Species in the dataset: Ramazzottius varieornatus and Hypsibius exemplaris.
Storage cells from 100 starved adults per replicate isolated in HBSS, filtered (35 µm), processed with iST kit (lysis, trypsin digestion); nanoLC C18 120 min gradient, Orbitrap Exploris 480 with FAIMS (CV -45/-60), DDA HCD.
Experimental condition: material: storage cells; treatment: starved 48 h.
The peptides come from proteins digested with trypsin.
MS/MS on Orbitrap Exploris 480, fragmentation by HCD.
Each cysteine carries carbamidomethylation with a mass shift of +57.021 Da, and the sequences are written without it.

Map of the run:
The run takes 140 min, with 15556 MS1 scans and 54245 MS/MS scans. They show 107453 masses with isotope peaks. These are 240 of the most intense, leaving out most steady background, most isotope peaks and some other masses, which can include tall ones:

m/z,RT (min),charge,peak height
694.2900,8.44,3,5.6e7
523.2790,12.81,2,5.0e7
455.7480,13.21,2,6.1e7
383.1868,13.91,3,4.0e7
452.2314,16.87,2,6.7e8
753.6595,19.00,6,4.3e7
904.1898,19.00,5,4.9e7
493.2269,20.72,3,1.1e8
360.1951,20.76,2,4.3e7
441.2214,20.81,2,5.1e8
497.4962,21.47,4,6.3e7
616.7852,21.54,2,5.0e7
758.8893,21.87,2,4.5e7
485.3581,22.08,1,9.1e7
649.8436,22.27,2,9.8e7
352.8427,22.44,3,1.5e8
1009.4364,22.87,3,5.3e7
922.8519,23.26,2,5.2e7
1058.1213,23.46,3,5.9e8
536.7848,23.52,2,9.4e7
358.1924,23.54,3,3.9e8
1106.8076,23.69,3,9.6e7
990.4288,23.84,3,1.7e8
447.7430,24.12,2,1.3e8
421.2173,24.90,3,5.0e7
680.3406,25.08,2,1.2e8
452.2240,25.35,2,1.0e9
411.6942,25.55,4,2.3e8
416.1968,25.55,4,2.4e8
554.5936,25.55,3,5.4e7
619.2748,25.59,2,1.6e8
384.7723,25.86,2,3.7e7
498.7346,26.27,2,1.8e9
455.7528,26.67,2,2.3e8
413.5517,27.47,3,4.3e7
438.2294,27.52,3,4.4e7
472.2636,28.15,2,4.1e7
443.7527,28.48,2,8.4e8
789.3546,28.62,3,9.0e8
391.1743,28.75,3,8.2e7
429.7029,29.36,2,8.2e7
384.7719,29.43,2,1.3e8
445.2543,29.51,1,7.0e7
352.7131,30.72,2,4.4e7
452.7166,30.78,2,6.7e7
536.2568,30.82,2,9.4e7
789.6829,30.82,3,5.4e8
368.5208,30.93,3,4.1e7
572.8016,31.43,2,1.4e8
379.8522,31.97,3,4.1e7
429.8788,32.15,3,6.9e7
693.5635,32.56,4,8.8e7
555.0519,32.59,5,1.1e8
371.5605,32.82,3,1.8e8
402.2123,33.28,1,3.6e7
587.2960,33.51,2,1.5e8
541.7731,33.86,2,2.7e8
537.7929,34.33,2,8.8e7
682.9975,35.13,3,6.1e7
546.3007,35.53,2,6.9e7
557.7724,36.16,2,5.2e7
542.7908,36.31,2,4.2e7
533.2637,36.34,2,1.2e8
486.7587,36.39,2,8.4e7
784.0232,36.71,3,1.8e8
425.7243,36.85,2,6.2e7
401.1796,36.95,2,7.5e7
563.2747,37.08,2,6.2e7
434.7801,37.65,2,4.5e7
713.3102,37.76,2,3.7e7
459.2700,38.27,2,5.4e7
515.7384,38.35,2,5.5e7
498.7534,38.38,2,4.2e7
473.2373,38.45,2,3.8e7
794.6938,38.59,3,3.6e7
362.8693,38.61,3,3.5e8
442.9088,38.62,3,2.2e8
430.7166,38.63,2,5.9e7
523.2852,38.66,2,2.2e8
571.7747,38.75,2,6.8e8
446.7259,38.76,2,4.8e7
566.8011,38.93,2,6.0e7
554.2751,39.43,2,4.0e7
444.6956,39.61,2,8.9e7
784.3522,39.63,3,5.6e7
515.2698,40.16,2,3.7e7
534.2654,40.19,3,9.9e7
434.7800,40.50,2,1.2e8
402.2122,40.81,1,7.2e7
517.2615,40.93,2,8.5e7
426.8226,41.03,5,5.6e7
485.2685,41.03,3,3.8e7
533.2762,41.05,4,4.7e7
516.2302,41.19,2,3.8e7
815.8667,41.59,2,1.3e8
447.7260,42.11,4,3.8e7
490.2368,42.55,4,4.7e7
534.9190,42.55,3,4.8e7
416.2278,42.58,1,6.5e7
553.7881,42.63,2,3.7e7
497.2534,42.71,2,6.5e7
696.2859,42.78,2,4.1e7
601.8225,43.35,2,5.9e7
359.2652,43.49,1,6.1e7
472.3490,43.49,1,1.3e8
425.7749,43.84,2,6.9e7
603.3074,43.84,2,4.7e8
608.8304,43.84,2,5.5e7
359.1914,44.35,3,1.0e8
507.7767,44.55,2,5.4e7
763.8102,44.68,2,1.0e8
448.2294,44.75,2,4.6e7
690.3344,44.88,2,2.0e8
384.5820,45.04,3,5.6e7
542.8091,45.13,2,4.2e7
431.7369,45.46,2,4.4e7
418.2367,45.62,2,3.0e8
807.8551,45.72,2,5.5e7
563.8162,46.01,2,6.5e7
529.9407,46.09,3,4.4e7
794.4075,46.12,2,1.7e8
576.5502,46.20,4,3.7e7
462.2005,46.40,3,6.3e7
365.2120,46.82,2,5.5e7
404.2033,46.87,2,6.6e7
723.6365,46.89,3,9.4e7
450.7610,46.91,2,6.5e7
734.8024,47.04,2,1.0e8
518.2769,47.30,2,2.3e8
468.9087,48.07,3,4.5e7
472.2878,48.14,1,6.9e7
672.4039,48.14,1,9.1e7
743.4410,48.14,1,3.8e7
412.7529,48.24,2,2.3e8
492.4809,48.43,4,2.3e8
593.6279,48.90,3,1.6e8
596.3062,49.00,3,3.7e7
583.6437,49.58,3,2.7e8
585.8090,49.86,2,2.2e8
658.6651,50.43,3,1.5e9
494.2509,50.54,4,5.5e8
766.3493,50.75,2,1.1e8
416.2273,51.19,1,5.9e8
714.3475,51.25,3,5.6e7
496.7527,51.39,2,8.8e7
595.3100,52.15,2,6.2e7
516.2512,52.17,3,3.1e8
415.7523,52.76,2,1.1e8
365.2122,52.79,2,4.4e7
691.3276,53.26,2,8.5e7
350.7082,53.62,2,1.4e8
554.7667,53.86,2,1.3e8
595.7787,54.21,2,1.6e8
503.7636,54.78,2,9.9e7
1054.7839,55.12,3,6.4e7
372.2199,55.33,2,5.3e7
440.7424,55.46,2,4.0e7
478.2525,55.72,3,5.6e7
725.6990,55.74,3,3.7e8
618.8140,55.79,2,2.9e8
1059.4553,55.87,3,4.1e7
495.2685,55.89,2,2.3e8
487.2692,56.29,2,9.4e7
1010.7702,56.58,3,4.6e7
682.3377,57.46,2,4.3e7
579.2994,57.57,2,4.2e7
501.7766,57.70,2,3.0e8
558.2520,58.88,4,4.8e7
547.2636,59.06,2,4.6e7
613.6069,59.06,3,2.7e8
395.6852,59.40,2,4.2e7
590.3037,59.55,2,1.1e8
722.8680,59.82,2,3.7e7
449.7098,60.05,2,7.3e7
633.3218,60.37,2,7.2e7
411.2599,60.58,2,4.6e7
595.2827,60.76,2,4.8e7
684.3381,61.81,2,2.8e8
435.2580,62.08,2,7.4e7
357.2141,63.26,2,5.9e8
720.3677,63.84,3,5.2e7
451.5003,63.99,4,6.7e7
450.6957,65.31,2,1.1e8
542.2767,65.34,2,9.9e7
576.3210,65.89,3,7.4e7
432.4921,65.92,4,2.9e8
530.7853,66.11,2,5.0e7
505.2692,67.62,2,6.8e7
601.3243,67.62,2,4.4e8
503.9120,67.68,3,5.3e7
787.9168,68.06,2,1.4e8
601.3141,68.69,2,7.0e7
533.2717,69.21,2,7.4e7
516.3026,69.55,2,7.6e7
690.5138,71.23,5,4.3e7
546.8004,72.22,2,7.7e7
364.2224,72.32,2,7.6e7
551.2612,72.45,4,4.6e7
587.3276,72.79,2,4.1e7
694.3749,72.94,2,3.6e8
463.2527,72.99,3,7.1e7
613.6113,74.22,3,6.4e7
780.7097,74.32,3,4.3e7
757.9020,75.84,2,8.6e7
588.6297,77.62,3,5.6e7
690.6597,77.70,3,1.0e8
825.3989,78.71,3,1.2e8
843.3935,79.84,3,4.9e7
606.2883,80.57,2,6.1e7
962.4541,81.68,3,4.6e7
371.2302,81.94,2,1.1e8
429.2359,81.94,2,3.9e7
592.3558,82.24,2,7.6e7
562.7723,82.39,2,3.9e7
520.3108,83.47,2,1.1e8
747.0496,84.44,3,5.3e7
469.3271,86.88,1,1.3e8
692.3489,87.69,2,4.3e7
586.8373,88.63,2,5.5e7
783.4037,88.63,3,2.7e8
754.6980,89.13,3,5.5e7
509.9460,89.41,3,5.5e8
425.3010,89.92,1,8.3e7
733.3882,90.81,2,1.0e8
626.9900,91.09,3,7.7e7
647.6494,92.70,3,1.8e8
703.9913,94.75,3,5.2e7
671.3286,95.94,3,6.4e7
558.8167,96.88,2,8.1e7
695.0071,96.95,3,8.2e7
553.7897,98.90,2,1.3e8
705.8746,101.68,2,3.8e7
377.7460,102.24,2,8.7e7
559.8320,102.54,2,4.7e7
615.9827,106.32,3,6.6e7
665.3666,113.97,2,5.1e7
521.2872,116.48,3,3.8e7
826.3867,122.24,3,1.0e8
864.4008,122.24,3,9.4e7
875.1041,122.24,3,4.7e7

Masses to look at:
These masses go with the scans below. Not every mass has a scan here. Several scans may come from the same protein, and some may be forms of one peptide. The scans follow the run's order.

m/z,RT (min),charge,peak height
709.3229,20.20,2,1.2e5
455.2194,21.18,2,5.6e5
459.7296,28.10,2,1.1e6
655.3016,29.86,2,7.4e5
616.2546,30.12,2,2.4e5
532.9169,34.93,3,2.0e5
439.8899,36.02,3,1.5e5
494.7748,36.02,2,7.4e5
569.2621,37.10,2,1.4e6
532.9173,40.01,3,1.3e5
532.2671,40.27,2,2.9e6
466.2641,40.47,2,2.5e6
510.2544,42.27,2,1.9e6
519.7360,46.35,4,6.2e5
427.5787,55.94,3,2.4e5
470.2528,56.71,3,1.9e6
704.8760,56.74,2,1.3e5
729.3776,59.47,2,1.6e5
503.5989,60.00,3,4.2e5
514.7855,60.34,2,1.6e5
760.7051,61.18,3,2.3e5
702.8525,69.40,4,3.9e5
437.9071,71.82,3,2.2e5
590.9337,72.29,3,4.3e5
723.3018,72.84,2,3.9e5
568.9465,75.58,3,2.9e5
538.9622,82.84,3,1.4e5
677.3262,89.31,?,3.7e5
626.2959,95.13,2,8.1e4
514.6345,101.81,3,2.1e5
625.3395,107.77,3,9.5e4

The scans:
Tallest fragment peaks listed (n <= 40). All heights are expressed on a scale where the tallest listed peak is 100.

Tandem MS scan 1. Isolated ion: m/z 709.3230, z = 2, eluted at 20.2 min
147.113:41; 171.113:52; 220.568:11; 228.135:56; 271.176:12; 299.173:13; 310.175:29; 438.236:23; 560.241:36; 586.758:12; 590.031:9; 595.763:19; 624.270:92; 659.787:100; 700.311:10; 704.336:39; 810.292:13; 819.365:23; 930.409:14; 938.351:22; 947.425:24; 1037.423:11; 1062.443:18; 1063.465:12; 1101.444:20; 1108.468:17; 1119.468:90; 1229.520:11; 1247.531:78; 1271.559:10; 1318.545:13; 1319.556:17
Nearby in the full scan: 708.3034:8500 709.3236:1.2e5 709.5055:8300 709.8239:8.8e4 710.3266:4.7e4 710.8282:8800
Leading candidate: VAGAGDQDHEGAYK
ID confidence: high, 99%
Source protein: LEA7 (RvY_01467-1, A0A1D1UMH5)
Ion assignments: y1 (147.113); b2 (171.113); b3 (228.135); a4 (271.176); b4 (299.173); y2 (310.175); y4 (438.236); y10++ (560.241); y11-H2O++ (586.758); y11++ (595.763); y12++ (624.270); y13++ (659.787); precursor-H2O++ (700.311); y6 (704.336); y7 (819.365); y8-NH3 (930.409); y8 (947.425); b11 (1037.423); y9 (1062.443); b12 (1108.468); y10 (1119.468); y12-H2O (1229.520); y12 (1247.531)

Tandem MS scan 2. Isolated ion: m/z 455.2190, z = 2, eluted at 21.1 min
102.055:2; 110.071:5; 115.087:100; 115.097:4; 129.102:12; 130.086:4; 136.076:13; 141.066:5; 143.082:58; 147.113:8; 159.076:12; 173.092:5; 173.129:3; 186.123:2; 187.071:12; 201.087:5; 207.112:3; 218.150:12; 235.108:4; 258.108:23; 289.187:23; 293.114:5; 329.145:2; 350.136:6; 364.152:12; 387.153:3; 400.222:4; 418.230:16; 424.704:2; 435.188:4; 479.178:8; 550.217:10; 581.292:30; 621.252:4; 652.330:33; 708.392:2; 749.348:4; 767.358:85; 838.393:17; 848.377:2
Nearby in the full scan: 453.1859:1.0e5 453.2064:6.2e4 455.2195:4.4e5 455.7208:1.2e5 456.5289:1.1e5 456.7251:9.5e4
Leading candidate: AADAYEAAK
ID confidence: high, 99%
Source protein: LEA7 (RvY_01467-1, A0A1D1UMH5)
Ion assignments: E immonium (102.055); a2 (115.087); y1-H2O (129.102); y1-NH3 (130.086); Y immonium (136.076); b2 (143.082); y1 (147.113); internal-AD-CO (159.076); internal-EA-CO (173.092); internal-AD (187.071); internal-EA (201.087); internal-AY-CO (207.112); y2 (218.150); internal-AY (235.108); b3 (258.108); y3 (289.187); internal-YE (293.114); b4 (329.145); internal-DAY (350.136); internal-AYE (364.152); y4-H2O (400.222); y4 (418.230); internal-AYEA (435.188); internal-DAYE (479.178); y5 (581.292); b6 (621.252); y6 (652.330); y7-H2O (749.348); y7 (767.358); y8 (838.393)

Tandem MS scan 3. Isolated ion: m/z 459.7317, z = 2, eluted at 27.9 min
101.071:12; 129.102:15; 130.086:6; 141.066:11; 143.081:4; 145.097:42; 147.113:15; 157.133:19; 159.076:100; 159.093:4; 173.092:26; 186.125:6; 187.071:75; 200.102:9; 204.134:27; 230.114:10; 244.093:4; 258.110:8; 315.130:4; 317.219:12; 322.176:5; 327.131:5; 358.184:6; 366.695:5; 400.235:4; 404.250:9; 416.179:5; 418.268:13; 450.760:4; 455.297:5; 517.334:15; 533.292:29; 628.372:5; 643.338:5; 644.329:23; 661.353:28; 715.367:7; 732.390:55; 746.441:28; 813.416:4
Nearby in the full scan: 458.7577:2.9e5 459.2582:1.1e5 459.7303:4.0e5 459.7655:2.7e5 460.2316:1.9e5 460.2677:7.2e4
Leading candidate: DAAQDTLGK
ID confidence: high, 99%
Source protein: LEA7 (RvY_01467-1, A0A1D1UMH5)
Ion assignments: Q immonium (101.071); y1-H2O (129.102); y1-NH3 (130.086); internal-AA (143.081); y1 (147.113); a2 (159.076); y2-H2O (186.125); b2 (187.071); internal-AQ (200.102); y2 (204.134); a3 (230.114); internal-QD (244.093); b3 (258.110); internal-AQD (315.130); y3 (317.219); y6-H2O++ (322.176); y7-NH3++ (358.184); y7++ (366.695); internal-AQDT (416.179); y4 (418.268); y5 (533.292); y6-H2O (643.338); y6-NH3 (644.329); y6 (661.353); y7-NH3 (715.367); y7 (732.390)

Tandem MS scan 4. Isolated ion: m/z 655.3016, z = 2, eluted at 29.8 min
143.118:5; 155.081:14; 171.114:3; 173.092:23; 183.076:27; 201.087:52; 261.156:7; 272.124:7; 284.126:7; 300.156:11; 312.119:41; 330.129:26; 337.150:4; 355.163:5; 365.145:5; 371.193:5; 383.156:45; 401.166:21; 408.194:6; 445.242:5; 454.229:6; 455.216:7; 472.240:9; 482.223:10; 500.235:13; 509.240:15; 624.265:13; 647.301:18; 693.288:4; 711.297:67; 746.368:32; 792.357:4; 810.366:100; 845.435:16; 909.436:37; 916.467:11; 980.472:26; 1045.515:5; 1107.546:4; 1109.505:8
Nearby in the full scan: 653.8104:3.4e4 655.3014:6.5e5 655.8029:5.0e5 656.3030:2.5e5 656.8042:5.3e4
Leading candidate: EAEAVVSDTM(ox)NK
ID confidence: high, 99%
Source protein: LEA7 (RvY_01467-1, A0A1D1UMH5)
Ion assignments: internal-AV-CO (143.118); internal-AV (171.114); a2 (173.092); b2-H2O (183.076); b2 (201.087); y2 (261.156); internal-AEA (272.124); internal-EAV (300.156); b3-H2O (312.119); b3 (330.129); internal-AEAV (371.193); b4-H2O (383.156); b4 (401.166); y3 (408.194); y4-CH4SO (445.242); y8++ (455.216); a5 (472.240); b5-H2O (482.223); b5 (500.235); y4 (509.240); y5 (624.265); y6-CH4SO (647.301); y6-H2O (693.288); y6 (711.297); y7-CH4SO (746.368); y7-H2O (792.357); y7 (810.366); y8-CH4SO (845.435); y8 (909.436); y9-CH4SO (916.467); y9 (980.472); y10-CH4SO (1045.515); y10 (1109.505)

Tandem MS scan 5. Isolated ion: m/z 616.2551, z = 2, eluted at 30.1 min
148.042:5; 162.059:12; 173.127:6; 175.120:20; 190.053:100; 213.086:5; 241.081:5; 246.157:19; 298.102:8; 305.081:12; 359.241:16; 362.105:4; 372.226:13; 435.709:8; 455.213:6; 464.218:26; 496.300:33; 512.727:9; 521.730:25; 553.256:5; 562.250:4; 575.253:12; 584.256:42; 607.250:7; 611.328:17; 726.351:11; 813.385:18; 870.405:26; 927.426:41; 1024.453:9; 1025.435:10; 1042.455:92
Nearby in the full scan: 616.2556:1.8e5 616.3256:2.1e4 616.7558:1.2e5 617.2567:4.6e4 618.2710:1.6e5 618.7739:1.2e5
Leading candidate: (ac)-M(ox)DGGSDDHLAR
ID confidence: high, 99%
Source protein: Adenine phosphoribosyltransferase (RvY_07075-1, A0A1D1V9F3)
Ion assignments: a1 (162.059); y1 (175.120); b1 (190.053); b2-CH4SO (241.081); y2 (246.157); b3-CH4SO (298.102); b2 (305.081); y3 (359.241); b3 (362.105); y8++ (435.709); y9-H2O++ (455.213); y9++ (464.218); y4 (496.300); y10-H2O++ (512.727); y10++ (521.730); precursor-CH4SO++ (584.256); precursor-H2O++ (607.250); y5 (611.328); y6 (726.351); y7 (813.385); y8 (870.405); y9 (927.426); y10-H2O (1024.453); y10-NH3 (1025.435); y10 (1042.455)

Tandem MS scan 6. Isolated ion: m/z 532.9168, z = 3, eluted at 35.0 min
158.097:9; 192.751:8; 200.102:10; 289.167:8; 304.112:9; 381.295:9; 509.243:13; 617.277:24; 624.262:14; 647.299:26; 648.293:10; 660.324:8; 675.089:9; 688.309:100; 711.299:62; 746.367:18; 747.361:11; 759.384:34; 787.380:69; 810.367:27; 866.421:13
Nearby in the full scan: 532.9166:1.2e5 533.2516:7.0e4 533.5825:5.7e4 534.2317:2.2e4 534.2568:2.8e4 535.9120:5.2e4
Relative to scan 4, the neutral mass is about 287.14 Da heavier. Recurring here: scan 4's y4, y5, y6 and y7. Moved by the same mass: that scan's b3 to 617.277 (b5 here), b4 to 688.309 (b6 here), b5 to 787.380 (b7 here).
Leading candidate: MREAEAVVSDTM(ox)NK
ID confidence: fairly high, 90%
Source protein: LEA7 (RvY_01467-1, A0A1D1UMH5)
Ion assignments: internal-SDT (304.112); y4 (509.243); b5 (617.277); y5 (624.262); y6-CH4SO (647.299); b6 (688.309); y6 (711.299); y7-CH4SO (746.367); a7 (759.384); b7 (787.380); y7 (810.367)

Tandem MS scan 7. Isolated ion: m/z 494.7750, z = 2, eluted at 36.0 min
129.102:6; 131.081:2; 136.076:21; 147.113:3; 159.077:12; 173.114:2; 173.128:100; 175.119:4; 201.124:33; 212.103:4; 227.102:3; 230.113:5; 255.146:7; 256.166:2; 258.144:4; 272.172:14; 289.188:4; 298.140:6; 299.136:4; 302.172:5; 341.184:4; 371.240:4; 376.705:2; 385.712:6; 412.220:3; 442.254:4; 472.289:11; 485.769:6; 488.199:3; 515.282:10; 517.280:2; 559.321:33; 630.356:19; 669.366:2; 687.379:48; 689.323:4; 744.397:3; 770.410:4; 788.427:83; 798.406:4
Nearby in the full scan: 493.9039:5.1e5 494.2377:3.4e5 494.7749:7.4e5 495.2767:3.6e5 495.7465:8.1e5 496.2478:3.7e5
Leading candidate: SLTGASTVPR
ID confidence: high, 99%
Source protein: Glutaredoxin domain-containing protein (RvY_09320-1, A0A1D1V8X6)
Ion assignments: internal-TG-CO (131.081); internal-TG (159.077); a2 (173.128); y1 (175.119); b2 (201.124); internal-TGA-H2O (212.103); internal-TGA (230.113); y2-NH3 (255.146); y2 (272.172); b3 (302.172); b4-H2O (341.184); y3 (371.240); y8-H2O++ (385.712); b5-H2O (412.220); y9-H2O++ (442.254); y4 (472.289); precursor-H2O++ (485.769); y5 (559.321); y6 (630.356); y7-H2O (669.366); y7 (687.379); y8-H2O (770.410); y8 (788.427)

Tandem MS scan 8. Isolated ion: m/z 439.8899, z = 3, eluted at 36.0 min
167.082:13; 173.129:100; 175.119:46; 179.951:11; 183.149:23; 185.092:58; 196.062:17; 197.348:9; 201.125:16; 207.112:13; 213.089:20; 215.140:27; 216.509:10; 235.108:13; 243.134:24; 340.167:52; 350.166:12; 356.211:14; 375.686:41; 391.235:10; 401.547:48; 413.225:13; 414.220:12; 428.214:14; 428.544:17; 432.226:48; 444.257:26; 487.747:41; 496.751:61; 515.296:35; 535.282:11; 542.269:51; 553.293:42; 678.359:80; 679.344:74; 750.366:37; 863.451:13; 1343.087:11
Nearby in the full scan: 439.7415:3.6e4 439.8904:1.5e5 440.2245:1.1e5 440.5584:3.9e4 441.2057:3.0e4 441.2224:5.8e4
Leading candidate: DPIELAHETHR
ID confidence: high, 99%
Source protein: Uncharacterized protein (RvY_06574-1, A0A1D1V8M6)
Ion assignments: y1 (175.119); a2 (185.092); b2 (213.089); internal-IE-CO (215.140); internal-IE (243.134); y5++ (340.167); y6++ (375.686); y10+++ (401.547); y3 (413.225); y7++ (432.226); y8-H2O++ (487.747); y8++ (496.751); y4 (542.269); y9++ (553.293); y6 (750.366); y7 (863.451)

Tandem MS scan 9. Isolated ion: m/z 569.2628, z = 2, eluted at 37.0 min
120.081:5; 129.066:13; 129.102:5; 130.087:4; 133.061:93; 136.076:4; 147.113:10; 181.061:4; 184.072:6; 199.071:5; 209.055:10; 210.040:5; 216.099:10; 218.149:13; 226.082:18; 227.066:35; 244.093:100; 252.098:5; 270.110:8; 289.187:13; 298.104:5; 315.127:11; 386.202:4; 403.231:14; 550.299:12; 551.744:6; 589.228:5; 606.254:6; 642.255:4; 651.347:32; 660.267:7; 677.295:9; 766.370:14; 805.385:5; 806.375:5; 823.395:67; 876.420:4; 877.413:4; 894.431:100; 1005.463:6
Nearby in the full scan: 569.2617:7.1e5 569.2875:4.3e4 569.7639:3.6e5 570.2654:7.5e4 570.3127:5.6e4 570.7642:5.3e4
Leading candidate: DQAGDTFNAAK
ID confidence: high, 99%
Source protein: LEA7 (RvY_01467-1, A0A1D1UMH5)
Ion assignments: F immonium (120.081); internal-AG (129.066); y1-H2O (129.102); y1-NH3 (130.087); y1 (147.113); a2 (216.099); y2 (218.149); b2-H2O (226.082); b2-NH3 (227.066); b2 (244.093); y3 (289.187); b3-NH3 (298.104); b3 (315.127); y4-NH3 (386.202); y4 (403.231); y5 (550.299); y6 (651.347); y7 (766.370); y8-H2O (805.385); y8-NH3 (806.375); y8 (823.395); y9-H2O (876.420); y9-NH3 (877.413); y9 (894.431); y10-NH3 (1005.463)

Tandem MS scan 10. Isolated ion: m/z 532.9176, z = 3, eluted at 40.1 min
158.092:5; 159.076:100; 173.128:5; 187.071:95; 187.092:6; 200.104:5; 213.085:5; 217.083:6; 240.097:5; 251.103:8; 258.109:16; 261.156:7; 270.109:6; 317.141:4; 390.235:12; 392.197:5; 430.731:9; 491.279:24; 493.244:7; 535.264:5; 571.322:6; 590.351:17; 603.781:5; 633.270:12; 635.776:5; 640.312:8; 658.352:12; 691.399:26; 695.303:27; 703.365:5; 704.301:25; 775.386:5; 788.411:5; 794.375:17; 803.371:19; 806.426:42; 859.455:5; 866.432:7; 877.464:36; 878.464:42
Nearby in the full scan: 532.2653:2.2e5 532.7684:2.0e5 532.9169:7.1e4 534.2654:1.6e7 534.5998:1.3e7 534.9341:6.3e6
Leading candidate: M(ox)REAEAVVSDTMNK
ID confidence: high, 99%
Source protein: LEA7 (RvY_01467-1, A0A1D1UMH5)
Ion assignments: y2 (261.156); b5++ (317.141); y3 (392.197); y4 (493.244); b5 (633.270); y6 (695.303); b6 (704.301); y7 (794.375); b7 (803.371)
Another precursor seems to contribute: DAADTVTGSVK/2 at m/z 532.27, with b2 (187.071); b3 (258.109); y4 (390.235); y5 (491.279); y6 (590.351); y7 (691.399); y8 (806.426); y9 (877.464)

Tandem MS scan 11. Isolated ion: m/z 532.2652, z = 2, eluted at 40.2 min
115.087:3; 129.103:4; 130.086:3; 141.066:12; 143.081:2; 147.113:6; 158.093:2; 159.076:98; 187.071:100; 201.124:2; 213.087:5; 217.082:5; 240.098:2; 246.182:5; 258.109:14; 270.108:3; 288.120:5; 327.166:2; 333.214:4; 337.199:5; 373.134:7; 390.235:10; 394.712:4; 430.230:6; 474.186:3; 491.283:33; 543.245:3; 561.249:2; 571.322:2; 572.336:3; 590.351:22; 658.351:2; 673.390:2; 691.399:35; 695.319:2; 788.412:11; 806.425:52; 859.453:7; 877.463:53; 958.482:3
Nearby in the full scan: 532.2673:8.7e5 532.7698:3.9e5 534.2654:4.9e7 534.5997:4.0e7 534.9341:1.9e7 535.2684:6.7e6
Leading candidate: DAADTVTGSVK
ID confidence: high, 99%
Source protein: LEA7 (RvY_01467-1, A0A1D1UMH5)
Ion assignments: internal-AA-CO (115.087); y1-H2O (129.103); y1-NH3 (130.086); internal-AA (143.081); y1 (147.113); a2 (159.076); b2 (187.071); internal-TV (201.124); internal-DT (217.082); b3-H2O (240.098); y2 (246.182); b3 (258.109); internal-ADT-H2O (270.108); internal-ADT (288.120); y3 (333.214); y7-H2O++ (337.199); b4 (373.134); y4 (390.235); y8-H2O++ (394.712); y9-H2O++ (430.230); b5 (474.186); y5 (491.283); y6-H2O (572.336); y6 (590.351); y7-H2O (673.390); y7 (691.399); y8-H2O (788.412); y8 (806.425); y9-H2O (859.453); y9 (877.463)

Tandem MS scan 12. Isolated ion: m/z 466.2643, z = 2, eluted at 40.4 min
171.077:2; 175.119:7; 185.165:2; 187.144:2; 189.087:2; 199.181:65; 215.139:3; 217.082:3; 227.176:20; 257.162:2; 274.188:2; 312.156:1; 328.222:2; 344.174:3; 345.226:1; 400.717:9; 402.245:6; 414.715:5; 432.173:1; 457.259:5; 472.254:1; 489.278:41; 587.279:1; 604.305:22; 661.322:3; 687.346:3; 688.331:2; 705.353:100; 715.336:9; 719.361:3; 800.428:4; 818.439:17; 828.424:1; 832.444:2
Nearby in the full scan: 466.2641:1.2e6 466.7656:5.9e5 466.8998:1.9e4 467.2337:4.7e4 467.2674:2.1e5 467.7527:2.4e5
Leading candidate: LLTDSGAVR
ID confidence: high, 99%
Source protein: Glutaredoxin domain-containing protein (RvY_09320-1, A0A1D1V8X6)
Ion assignments: y1 (175.119); internal-LT-CO (187.144); internal-TD-CO (189.087); a2 (199.181); internal-LT (215.139); internal-TD (217.082); b2 (227.176); y2-NH3 (257.162); y2 (274.188); b3 (328.222); y7-H2O++ (344.174); y3 (345.226); y8-H2O++ (400.717); y4 (402.245); precursor-H2O++ (457.259); y5-NH3 (472.254); y5 (489.278); y6-NH3 (587.279); y6 (604.305); y7-H2O (687.346); y7-NH3 (688.331); y7 (705.353); y8-H2O (800.428); y8 (818.439)

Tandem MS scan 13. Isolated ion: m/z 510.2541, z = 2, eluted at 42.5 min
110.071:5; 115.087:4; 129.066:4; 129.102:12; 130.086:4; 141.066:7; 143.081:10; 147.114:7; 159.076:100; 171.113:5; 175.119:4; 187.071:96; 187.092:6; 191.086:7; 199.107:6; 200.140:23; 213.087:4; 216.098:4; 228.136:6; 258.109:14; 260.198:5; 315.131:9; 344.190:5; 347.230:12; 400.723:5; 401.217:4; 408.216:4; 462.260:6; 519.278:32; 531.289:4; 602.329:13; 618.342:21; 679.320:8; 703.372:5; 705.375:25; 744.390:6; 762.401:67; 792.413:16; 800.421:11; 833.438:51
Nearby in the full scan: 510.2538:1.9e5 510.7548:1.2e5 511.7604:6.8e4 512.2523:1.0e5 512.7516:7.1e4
Leading candidate: DAAGSVGDSLK
ID confidence: high, 99%
Source protein: LEA7 (RvY_01467-1, A0A1D1UMH5)
Ion assignments: internal-AA-CO (115.087); internal-AG (129.066); y1-H2O (129.102); y1-NH3 (130.086); internal-AA (143.081); y1 (147.114); a2 (159.076); b2 (187.071); internal-AGS (216.098); b3 (258.109); y2 (260.198); b4 (315.131); y7-H2O++ (344.190); y3 (347.230); y9-H2O++ (408.216); y4 (462.260); y5 (519.278); y6 (618.342); y7 (705.375); y8-H2O (744.390); y8 (762.401); y9 (833.438)

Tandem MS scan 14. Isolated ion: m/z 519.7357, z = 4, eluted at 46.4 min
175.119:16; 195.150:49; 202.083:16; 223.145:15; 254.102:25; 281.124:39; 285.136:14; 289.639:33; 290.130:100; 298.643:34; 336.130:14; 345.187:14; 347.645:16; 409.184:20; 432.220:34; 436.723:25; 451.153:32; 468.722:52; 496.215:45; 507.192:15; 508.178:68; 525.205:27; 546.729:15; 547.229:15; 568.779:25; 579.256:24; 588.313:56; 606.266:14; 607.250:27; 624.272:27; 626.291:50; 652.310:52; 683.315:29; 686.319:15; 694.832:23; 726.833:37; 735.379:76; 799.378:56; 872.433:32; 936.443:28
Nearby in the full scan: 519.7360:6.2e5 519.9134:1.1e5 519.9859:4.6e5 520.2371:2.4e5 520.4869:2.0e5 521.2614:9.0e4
Leading candidate: QSHDGVSNDSLHFGVSSM(ox)R
ID confidence: high, 99%
Source protein: protein-serine/threonine phosphatase (RvY_06657, A0A1D1UZR7)
Ion assignments: y1 (175.119); internal-SN (202.083); b5-H2O++ (254.102); internal-HF (285.136); y5-NH3++ (289.639); b3-NH3 (336.130); y3-CH4SO (345.187); b7-NH3++ (347.645); y3 (409.184); y4-CH4SO (432.220); y8-CH4SO++ (436.723); b4-NH3 (451.153); y8++ (468.722); y4 (496.215); b5-H2O (507.192); b5-NH3 (508.178); b5 (525.205); y10++ (568.779); y6-CH4SO (588.313); b6-H2O (606.266); b6-NH3 (607.250); b6 (624.272); y11++ (626.291); y6 (652.310); y12++ (683.315); y13-CH4SO++ (694.832); y13++ (726.833); y7-CH4SO (735.379); y7 (799.378); y8-CH4SO (872.433); y8 (936.443)

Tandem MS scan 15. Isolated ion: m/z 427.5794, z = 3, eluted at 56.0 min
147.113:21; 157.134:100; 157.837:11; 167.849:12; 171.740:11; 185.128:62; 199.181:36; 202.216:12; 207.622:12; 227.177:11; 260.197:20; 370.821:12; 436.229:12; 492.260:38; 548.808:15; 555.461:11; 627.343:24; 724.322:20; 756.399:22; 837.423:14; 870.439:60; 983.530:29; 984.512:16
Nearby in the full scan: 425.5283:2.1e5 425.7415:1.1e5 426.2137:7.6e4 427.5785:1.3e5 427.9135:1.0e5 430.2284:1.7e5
Leading candidate: IALLNEHTELK
ID confidence: high, 99%
Source protein: FYVE-type domain-containing protein (RvY_16583-1, A0A1D1VZ07)
Ion assignments: y1 (147.113); a2 (157.134); b2 (185.128); internal-LL-CO (199.181); internal-LL (227.177); y2 (260.197); y8++ (492.260); y9++ (548.808); y5 (627.343); y6 (756.399); y7 (870.439); y8 (983.530)

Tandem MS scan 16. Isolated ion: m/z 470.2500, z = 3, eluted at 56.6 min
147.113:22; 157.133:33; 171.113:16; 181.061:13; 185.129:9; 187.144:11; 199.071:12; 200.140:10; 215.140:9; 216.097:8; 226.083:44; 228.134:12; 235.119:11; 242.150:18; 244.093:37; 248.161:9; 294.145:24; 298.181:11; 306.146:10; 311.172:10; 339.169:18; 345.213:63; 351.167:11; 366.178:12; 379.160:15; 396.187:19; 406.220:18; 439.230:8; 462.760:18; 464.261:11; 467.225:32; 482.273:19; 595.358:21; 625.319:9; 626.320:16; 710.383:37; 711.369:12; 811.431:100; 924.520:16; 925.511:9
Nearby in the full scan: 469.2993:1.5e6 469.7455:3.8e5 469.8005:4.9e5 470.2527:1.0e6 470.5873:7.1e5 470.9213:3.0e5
Leading candidate: ENLGAITDIHPTK
ID confidence: fairly high, 90%
Source protein: LEA7 (RvY_01467-1, A0A1D1UMH5)
Ion assignments: y1 (147.113); internal-AI-CO (157.133); internal-LG (171.113); internal-AI (185.129); internal-IT-CO (187.144); internal-NL-CO (200.140); internal-IT (215.140); a2 (216.097); b2-H2O (226.083); internal-NL (228.134); internal-HP (235.119); internal-LGA (242.150); b2 (244.093); y2 (248.161); y5++ (298.181); b3-H2O (339.169); y3 (345.213); internal-DIH (366.178); b4-H2O (396.187); y7++ (406.220); y8++ (462.760); y4-H2O (464.261); b5-H2O (467.225); y4 (482.273); y5 (595.358); y6 (710.383); y7 (811.431); y8 (924.520)

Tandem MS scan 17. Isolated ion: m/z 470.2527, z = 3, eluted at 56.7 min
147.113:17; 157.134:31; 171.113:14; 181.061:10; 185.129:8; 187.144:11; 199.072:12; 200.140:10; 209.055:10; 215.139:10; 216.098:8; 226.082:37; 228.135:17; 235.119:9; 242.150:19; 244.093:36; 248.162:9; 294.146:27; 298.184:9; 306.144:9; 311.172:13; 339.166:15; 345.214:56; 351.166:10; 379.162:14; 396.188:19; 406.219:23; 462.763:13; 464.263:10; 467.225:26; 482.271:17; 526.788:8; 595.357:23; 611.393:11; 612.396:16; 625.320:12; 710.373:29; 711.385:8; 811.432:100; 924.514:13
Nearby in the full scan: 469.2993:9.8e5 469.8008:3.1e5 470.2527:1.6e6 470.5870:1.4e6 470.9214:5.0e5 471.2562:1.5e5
Same precursor as scan 16 and at about the same time. Shared peaks include scan 16's y3, y4, y5, y5++, y7, y7++, y8 and y8++.
Leading candidate: ENLGAITDIHPTK
ID confidence: high, 99%
Source protein: LEA7 (RvY_01467-1, A0A1D1UMH5)
Ion assignments: y1 (147.113); internal-AI-CO (157.134); internal-LG (171.113); internal-AI (185.129); internal-IT-CO (187.144); internal-NL-CO (200.140); internal-IT (215.139); a2 (216.098); b2-H2O (226.082); internal-NL (228.135); internal-HP (235.119); internal-LGA (242.150); b2 (244.093); y2 (248.162); y5++ (298.184); b3-H2O (339.166); y3 (345.214); b4-H2O (396.188); y7++ (406.219); y8++ (462.763); y4-H2O (464.263); b5-H2O (467.225); y4 (482.271); y10++ (526.788); y5 (595.357); y7 (811.432); y8 (924.514)

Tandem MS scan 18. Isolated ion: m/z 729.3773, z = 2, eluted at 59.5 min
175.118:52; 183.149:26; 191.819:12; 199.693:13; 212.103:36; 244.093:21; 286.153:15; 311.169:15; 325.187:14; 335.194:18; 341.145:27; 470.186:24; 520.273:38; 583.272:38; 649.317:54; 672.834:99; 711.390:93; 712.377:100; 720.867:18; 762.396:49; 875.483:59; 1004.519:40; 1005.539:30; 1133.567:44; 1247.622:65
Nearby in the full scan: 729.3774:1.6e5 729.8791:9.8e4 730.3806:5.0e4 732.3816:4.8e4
Leading candidate: LPNEELIEGQSTK
ID confidence: high, 99%
Source protein: Peroxiredoxin-5 (RvY_14834-1, A0A1D1VSP7)
Ion assignments: a2 (183.149); internal-PN (212.103); internal-NE (244.093); b3 (325.187); y3 (335.194); internal-PNE (341.145); internal-PNEE (470.186); y5 (520.273); b5 (583.272); y6 (649.317); y12++ (672.834); precursor-NH3++ (720.867); y7 (762.396); y8 (875.483); y9 (1004.519); y10 (1133.567); y11 (1247.622)

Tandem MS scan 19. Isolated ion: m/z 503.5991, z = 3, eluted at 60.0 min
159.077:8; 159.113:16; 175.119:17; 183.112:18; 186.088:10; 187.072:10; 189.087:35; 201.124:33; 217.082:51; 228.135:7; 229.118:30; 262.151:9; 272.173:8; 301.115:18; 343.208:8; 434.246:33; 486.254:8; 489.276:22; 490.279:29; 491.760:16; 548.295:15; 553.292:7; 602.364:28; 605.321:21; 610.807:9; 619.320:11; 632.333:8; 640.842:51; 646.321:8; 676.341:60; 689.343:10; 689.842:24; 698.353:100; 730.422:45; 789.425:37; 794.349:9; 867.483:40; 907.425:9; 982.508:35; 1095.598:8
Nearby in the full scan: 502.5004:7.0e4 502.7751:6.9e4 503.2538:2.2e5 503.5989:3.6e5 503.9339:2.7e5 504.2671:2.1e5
Leading candidate: IDANLDHQINLSR
ID confidence: high, 99%
Source protein: protein-serine/threonine phosphatase (RvY_06657, A0A1D1UZR7)
Ion assignments: internal-DA-CO (159.077); y1 (175.119); internal-AN (186.088); internal-DA (187.072); a2 (201.124); internal-NL (228.135); b2 (229.118); y2 (262.151); internal-DAN (301.115); y7++ (434.246); y4 (489.276); y8++ (491.760); y9++ (548.295); y5 (602.364); y10++ (605.321); y11-NH3++ (632.333); y11++ (640.842); y12-H2O++ (689.343); y12-NH3++ (689.842); y12++ (698.353); y6 (730.422); y7 (867.483); b8 (907.425); y8 (982.508); y9 (1095.598)

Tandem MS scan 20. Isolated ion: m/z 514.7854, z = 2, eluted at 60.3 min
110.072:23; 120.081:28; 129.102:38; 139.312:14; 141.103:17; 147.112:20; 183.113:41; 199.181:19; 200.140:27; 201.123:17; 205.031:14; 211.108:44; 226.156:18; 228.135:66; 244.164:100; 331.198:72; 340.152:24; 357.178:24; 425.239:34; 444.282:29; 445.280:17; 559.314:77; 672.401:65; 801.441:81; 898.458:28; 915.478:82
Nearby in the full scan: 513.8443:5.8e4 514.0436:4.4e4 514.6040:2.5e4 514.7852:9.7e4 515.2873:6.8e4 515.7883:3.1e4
Leading candidate: LNELDLSPK
ID confidence: high, 99%
Source protein: Ubiquitin carboxyl-terminal hydrolase (RvY_05476-1, A0A1D1UY79)
Ion assignments: y1-H2O (129.102); y1 (147.112); internal-LS-H2O (183.113); a2 (200.140); internal-LS (201.123); b2-NH3 (211.108); y2-H2O (226.156); b2 (228.135); y2 (244.164); y3 (331.198); b3-NH3 (340.152); b3 (357.178); y4 (444.282); y5 (559.314); y6 (672.401); y7 (801.441); y8-NH3 (898.458); y8 (915.478)

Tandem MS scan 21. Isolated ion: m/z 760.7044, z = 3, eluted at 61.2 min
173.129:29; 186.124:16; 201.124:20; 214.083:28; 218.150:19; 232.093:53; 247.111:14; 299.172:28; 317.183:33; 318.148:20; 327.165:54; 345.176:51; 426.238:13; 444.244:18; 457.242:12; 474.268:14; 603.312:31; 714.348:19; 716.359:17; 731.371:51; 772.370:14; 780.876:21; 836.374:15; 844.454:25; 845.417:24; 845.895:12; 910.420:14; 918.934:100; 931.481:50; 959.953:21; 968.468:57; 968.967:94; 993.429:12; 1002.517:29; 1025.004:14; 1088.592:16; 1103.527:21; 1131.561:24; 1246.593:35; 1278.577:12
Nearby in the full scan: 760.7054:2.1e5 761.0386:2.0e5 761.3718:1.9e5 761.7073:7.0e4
Leading candidate: SGSIVFEEGKDEASLQEQQAK
ID confidence: high, 99%
Source protein: Uncharacterized protein (RvY_06574-1, A0A1D1V8M6)
Ion assignments: internal-GK (186.124); y2-NH3 (201.124); b3-H2O (214.083); y2 (218.150); b3 (232.093); a4 (317.183); b4-H2O (327.165); b4 (345.176); b5-H2O (426.238); b5 (444.244); y4-NH3 (457.242); y4 (474.268); y5 (603.312); y6-NH3 (714.348); y13++ (716.359); y6 (731.371); y14-NH3++ (772.370); y14++ (780.876); y7 (844.454); y16-NH3++ (910.420); y16++ (918.934); y8 (931.481); y17-NH3++ (959.953); y17++ (968.468); y17++ 13C (968.967); y9 (1002.517); y18++ (1025.004); y10 (1131.561); y11 (1246.593); b12 (1278.577)

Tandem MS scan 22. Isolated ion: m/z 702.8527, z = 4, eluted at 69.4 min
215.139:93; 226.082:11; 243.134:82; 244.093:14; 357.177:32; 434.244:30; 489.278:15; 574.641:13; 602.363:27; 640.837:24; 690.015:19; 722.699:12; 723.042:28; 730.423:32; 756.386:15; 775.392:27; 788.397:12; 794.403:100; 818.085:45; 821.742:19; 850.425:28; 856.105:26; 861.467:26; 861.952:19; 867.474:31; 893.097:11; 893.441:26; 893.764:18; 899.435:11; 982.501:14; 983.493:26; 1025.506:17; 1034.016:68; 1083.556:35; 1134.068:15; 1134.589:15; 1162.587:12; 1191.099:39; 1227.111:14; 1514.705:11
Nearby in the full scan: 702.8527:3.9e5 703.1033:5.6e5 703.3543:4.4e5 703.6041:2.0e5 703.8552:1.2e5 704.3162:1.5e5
Against scan 19, this peptide measures about 1299.61 Da heavier. The peaks in common include scan 19's y4, y5, y6, y7, y7++, y8 and y11++.
Leading candidate: IENAGGTVTEDGRIDANLDHQINLSR
ID confidence: high, 99%
Source protein: protein-serine/threonine phosphatase (RvY_06657, A0A1D1UZR7)
Ion assignments: a2 (215.139); internal-EN-H2O (226.082); b2 (243.134); internal-EN (244.093); b3 (357.177); y7++ (434.244); y4 (489.278); y15+++ (574.641); y5 (602.363); y11++ (640.837); y19+++ (722.699); y6 (730.423); y20+++ (756.386); y21+++ (775.392); y22+++ (794.403); y23+++ (818.085); y7 (867.474); y8 (982.501); y17++ (983.493); y18-NH3++ (1025.506); y18++ (1034.016); y19++ (1083.556); y20++ (1134.068); y21++ (1162.587); y22++ (1191.099)

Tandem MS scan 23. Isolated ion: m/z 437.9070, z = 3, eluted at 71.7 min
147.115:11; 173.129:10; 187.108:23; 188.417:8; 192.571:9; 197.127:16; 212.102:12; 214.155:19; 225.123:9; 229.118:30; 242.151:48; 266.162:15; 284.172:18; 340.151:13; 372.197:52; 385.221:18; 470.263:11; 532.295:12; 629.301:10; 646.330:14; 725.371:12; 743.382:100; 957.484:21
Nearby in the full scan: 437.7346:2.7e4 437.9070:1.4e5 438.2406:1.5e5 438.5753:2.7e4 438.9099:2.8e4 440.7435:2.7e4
Leading candidate: IQIDVPNFTHK
ID confidence: high, 99%
Source protein: Uncharacterized protein (RvY_06574-1, A0A1D1V8M6)
Ion assignments: y1 (147.115); internal-VP (197.127); internal-PN (212.102); a2 (214.155); b2-NH3 (225.123); internal-ID (229.118); b2 (242.151); y2-H2O (266.162); y2 (284.172); y6++ (372.197); y3 (385.221); b4 (470.263); y4 (532.295); y5-NH3 (629.301); y5 (646.330); y6-H2O (725.371); y6 (743.382); y8 (957.484)

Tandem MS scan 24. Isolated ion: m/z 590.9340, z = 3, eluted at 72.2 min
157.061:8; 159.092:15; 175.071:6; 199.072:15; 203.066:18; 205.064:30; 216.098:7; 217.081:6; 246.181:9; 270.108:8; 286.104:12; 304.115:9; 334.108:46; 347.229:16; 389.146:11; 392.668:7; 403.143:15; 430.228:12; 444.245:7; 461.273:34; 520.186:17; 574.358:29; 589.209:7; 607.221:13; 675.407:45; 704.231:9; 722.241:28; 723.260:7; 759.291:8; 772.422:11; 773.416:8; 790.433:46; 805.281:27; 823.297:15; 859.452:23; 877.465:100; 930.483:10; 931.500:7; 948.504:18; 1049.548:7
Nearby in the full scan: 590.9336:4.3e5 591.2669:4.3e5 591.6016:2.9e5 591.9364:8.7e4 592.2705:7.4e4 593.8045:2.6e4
Leading candidate: M(ox)GEWSDTASDTLNTVK
ID confidence: high, 99%
Source protein: LEA7 (RvY_01467-1, A0A1D1UMH5)
Ion assignments: W immonium (159.092); internal-SD-CO (175.071); internal-DT-H2O (199.072); internal-SD (203.066); b2 (205.064); internal-NT (216.098); internal-DT (217.081); y2 (246.181); b3-CH4SO (270.108); internal-SDT-H2O (286.104); internal-SDT (304.115); b3 (334.108); y3 (347.229); internal-WSD (389.146); y8-H2O++ (430.228); y4-NH3 (444.245); y4 (461.273); b4 (520.186); y5 (574.358); b5-H2O (589.209); b5 (607.221); y6 (675.407); b6-H2O (704.231); b6 (722.241); y7-H2O (772.422); y7-NH3 (773.416); y7 (790.433); b7-H2O (805.281); b7 (823.297); y8-H2O (859.452); y8 (877.465); y9-H2O (930.483); y9 (948.504); y10 (1049.548)

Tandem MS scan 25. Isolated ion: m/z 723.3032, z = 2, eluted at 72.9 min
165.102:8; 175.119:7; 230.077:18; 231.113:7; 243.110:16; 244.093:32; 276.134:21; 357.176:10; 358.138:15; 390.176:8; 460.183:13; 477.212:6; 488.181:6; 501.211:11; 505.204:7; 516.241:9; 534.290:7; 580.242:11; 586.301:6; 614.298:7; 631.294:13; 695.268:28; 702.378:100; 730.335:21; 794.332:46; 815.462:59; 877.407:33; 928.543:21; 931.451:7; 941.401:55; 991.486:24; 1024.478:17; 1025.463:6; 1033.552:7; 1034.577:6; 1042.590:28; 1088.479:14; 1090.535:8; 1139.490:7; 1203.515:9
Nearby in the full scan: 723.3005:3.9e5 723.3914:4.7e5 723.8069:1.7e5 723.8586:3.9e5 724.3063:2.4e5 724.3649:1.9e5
Leading candidate: GANDFFVDEM(ox)ER
ID confidence: high, 99%
Source protein: T-complex protein 1 subunit alpha (RvY_13540-1, A0A1D1VTG3)
Ion assignments: y1 (175.119); b3 (243.110); b4 (358.138); a5 (477.212); b5-NH3 (488.181); b5 (505.204); y4-CH4SO (516.241); y4 (580.242); y5 (695.268); y6-CH4SO (730.335); y6 (794.332); y7-CH4SO (877.407); y7 (941.401); y8-CH4SO (1024.478); y8 (1088.479); y9 (1203.515)
Another precursor seems to contribute: GAFQNIIPASTGAAK/2 at m/z 723.39, with b3 (276.134); y6 (534.290); y8 (702.378); y9 (815.462); y11 (1042.590)

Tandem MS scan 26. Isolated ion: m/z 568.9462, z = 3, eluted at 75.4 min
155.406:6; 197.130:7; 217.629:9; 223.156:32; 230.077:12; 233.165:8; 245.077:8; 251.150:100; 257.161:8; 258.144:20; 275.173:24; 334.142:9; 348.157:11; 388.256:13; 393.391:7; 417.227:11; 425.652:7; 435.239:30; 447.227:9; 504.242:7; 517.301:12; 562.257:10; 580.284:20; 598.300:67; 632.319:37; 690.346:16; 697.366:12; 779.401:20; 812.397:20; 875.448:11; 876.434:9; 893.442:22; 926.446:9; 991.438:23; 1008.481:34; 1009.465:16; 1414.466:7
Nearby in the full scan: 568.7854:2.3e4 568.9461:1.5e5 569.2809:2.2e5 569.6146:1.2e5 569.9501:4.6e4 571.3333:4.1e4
Leading candidate: HLPSYVDNFDELQK
ID confidence: high, 99%
Source protein: Peroxiredoxin-5 (RvY_14834-1, A0A1D1VSP7)
Ion assignments: a2 (223.156); internal-DN (230.077); internal-DE (245.077); b2 (251.150); y2-H2O (257.161); y2-NH3 (258.144); y2 (275.173); internal-PSY (348.157); y3 (388.256); b4-H2O (417.227); b4 (435.239); y7++ (447.227); y4 (517.301); internal-PSYVD (562.257); b5-H2O (580.284); b5 (598.300); y5 (632.319); b6 (697.366); y6 (779.401); b7 (812.397); y7-H2O (875.448); y7 (893.442); b8 (926.446); y8-NH3 (991.438); y8 (1008.481)

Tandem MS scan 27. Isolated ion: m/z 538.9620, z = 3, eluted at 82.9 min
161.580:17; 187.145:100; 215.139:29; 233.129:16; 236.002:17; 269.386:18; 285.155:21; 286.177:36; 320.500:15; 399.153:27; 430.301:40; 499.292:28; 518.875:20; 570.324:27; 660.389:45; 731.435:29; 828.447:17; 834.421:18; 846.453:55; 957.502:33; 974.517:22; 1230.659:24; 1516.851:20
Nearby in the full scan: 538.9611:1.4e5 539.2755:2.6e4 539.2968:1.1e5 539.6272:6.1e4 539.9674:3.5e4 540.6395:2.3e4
Leading candidate: TLAVNAAQDATELVAK
ID confidence: high, 99%
Source protein: T-complex protein 1 subunit alpha (RvY_13540-1, A0A1D1VTG3)
Ion assignments: a2 (187.145); b2 (215.139); internal-AVN (285.155); b3 (286.177); y4 (430.301); b5 (499.292); b6 (570.324); y6 (660.389); y7 (731.435); y8-H2O (828.447); y8 (846.453); y9-NH3 (957.502); y9 (974.517)

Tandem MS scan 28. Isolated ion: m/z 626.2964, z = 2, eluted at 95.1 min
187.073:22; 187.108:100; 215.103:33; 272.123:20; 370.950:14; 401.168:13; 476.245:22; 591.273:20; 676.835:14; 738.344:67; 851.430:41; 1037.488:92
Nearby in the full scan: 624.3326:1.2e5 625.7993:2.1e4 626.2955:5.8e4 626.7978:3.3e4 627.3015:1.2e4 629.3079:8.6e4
Leading candidate: DVGELFDDVSR
ID confidence: high, 99%
Source protein: Major facilitator superfamily (MFS) profile domain-containing protein (RvY_05890-1, A0A1D1UWN0)
Ion assignments: internal-GE (187.073); a2 (187.108); b2 (215.103); b3 (272.123); b4 (401.168); y4 (476.245); y5 (591.273); y6 (738.344); y7 (851.430); y9 (1037.488)

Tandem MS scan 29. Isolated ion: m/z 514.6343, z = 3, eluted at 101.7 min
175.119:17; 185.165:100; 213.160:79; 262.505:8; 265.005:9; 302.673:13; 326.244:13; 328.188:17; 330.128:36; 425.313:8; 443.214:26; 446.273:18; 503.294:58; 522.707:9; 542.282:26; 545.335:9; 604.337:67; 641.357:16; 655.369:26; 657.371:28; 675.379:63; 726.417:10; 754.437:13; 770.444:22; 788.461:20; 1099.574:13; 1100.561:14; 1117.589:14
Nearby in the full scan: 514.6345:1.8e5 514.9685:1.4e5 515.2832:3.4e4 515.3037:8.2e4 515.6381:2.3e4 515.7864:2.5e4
Leading candidate: IVIVDDVLATGGTLR
ID confidence: high, 99%
Source protein: Adenine phosphoribosyltransferase (RvY_07075-1, A0A1D1V9F3)
Ion assignments: y1 (175.119); a2 (185.165); b2 (213.160); y6++ (302.673); b3 (326.244); internal-IVD (328.188); internal-VDD (330.128); b4 (425.313); internal-IVDD (443.214); y4 (446.273); y5 (503.294); y6 (604.337); b6 (655.369); y7-H2O (657.371); y7 (675.379); b7 (754.437); y8-H2O (770.444); y8 (788.461); y11-H2O (1099.574); y11-NH3 (1100.561); y11 (1117.589)

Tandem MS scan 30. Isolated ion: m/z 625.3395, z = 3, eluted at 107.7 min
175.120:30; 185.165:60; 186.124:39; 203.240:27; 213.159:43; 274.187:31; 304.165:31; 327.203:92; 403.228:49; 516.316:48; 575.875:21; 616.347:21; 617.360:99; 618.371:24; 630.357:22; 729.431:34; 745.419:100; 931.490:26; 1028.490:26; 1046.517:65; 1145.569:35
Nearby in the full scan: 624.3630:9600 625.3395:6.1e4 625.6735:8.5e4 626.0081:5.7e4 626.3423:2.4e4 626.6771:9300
Leading candidate: IVNVFGVVDDAQTIEVR
ID confidence: high, 99%
Source protein: Ubiquitin carboxyl-terminal hydrolase (RvY_05476-1, A0A1D1UY79)
Ion assignments: y1 (175.120); a2 (185.165); b2 (213.159); y2 (274.187); internal-VFG (304.165); b3 (327.203); y3 (403.228); y4 (516.316); y5 (617.360); b6 (630.357); b7 (729.431); y6 (745.419); y8 (931.490); y9-H2O (1028.490); y9 (1046.517); y10 (1145.569)

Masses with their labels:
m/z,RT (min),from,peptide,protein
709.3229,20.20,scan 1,VAGAGDQDHEGAYK,LEA7 (A0A1D1UMH5)
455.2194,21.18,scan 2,AADAYEAAK,LEA7 (A0A1D1UMH5)
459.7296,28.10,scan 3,DAAQDTLGK,LEA7 (A0A1D1UMH5)
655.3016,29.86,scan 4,EAEAVVSDTM(ox)NK,LEA7 (A0A1D1UMH5)
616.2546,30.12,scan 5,(ac)-M(ox)DGGSDDHLAR,Adenine phosphoribosyltransferase (A0A1D1V9F3)
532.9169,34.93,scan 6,MREAEAVVSDTM(ox)NK,LEA7 (A0A1D1UMH5)
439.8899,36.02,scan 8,DPIELAHETHR,Uncharacterized protein (A0A1D1V8M6)
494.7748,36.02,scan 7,SLTGASTVPR,Glutaredoxin domain-containing protein (A0A1D1V8X6)
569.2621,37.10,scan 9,DQAGDTFNAAK,LEA7 (A0A1D1UMH5)
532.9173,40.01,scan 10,M(ox)REAEAVVSDTMNK,LEA7 (A0A1D1UMH5)
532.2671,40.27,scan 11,DAADTVTGSVK,LEA7 (A0A1D1UMH5)
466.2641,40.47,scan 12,LLTDSGAVR,Glutaredoxin domain-containing protein (A0A1D1V8X6)
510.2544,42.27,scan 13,DAAGSVGDSLK,LEA7 (A0A1D1UMH5)
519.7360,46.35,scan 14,QSHDGVSNDSLHFGVSSM(ox)R,protein-serine/threonine phosphatase (A0A1D1UZR7)
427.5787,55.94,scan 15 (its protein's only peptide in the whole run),IALLNEHTELK,FYVE-type domain-containing protein (A0A1D1VZ07) (rests on one peptide)
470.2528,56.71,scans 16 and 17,ENLGAITDIHPTK,LEA7 (A0A1D1UMH5)
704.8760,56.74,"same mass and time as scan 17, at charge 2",ENLGAITDIHPTK,LEA7 (A0A1D1UMH5)
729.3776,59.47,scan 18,LPNEELIEGQSTK,Peroxiredoxin-5 (A0A1D1VSP7)
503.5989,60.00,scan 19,IDANLDHQINLSR,protein-serine/threonine phosphatase (A0A1D1UZR7)
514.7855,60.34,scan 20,LNELDLSPK,Ubiquitin carboxyl-terminal hydrolase (A0A1D1UY79)
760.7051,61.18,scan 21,SGSIVFEEGKDEASLQEQQAK,Uncharacterized protein (A0A1D1V8M6)
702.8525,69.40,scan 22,IENAGGTVTEDGRIDANLDHQINLSR,protein-serine/threonine phosphatase (A0A1D1UZR7)
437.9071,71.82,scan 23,IQIDVPNFTHK,Uncharacterized protein (A0A1D1V8M6)
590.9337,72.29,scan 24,M(ox)GEWSDTASDTLNTVK,LEA7 (A0A1D1UMH5)
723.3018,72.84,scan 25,GANDFFVDEM(ox)ER,T-complex protein 1 subunit alpha (A0A1D1VTG3)
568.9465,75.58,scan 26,HLPSYVDNFDELQK,Peroxiredoxin-5 (A0A1D1VSP7)
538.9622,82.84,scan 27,TLAVNAAQDATELVAK,T-complex protein 1 subunit alpha (A0A1D1VTG3)
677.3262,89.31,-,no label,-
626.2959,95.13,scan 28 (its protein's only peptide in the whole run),DVGELFDDVSR,Major facilitator superfamily (MFS) profile domain-containing protein (A0A1D1UWN0) (rests on one peptide)
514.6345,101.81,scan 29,IVIVDDVLATGGTLR,Adenine phosphoribosyltransferase (A0A1D1V9F3)
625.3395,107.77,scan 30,IVNVFGVVDDAQTIEVR,Ubiquitin carboxyl-terminal hydrolase (A0A1D1UY79)

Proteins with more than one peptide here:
- Scans 1, 2, 3, 4, 6, 9, 10, 11, 13, 16, 17 and 24: 10 peptides of LEA7 (RvY_01467-1, A0A1D1UMH5). These scans cover residues 59-72, 97-107, 151-161, 177-187, 190-198, 201-216, 270-278, 294-307 and 317-329 of its 348 residues.
- Scans 5 and 29: 2 peptides of Adenine phosphoribosyltransferase (RvY_07075-1, A0A1D1V9F3). These scans cover residues 1-11 and 126-140 of its 182 residues.
- Scans 7 and 12: 2 peptides of Glutaredoxin domain-containing protein (RvY_09320-1, A0A1D1V8X6). These scans cover residues 70-79 and 105-113 of its 116 residues.
- Scans 8, 21 and 23: 3 peptides of Uncharacterized protein (RvY_06574-1, A0A1D1V8M6). These scans cover residues 56-66 and 93-124 of its 143 residues.
- Scans 14, 19 and 22: 3 peptides of protein-serine/threonine phosphatase (RvY_06657, A0A1D1UZR7). These scans cover residues 27-45 and 173-198 of its 312 residues.
- Scans 18 and 26: 2 peptides of Peroxiredoxin-5 (RvY_14834-1, A0A1D1VSP7). These scans cover residues 39-51 and 80-93 of its 193 residues.
- Scans 20 and 30: 2 peptides of Ubiquitin carboxyl-terminal hydrolase (RvY_05476-1, A0A1D1UY79). These scans cover residues 121-137 and 219-227 of its 939 residues.
- Scans 25 and 27: 2 peptides of T-complex protein 1 subunit alpha (RvY_13540-1, A0A1D1VTG3). These scans cover residues 381-392 and 453-468 of its 550 residues.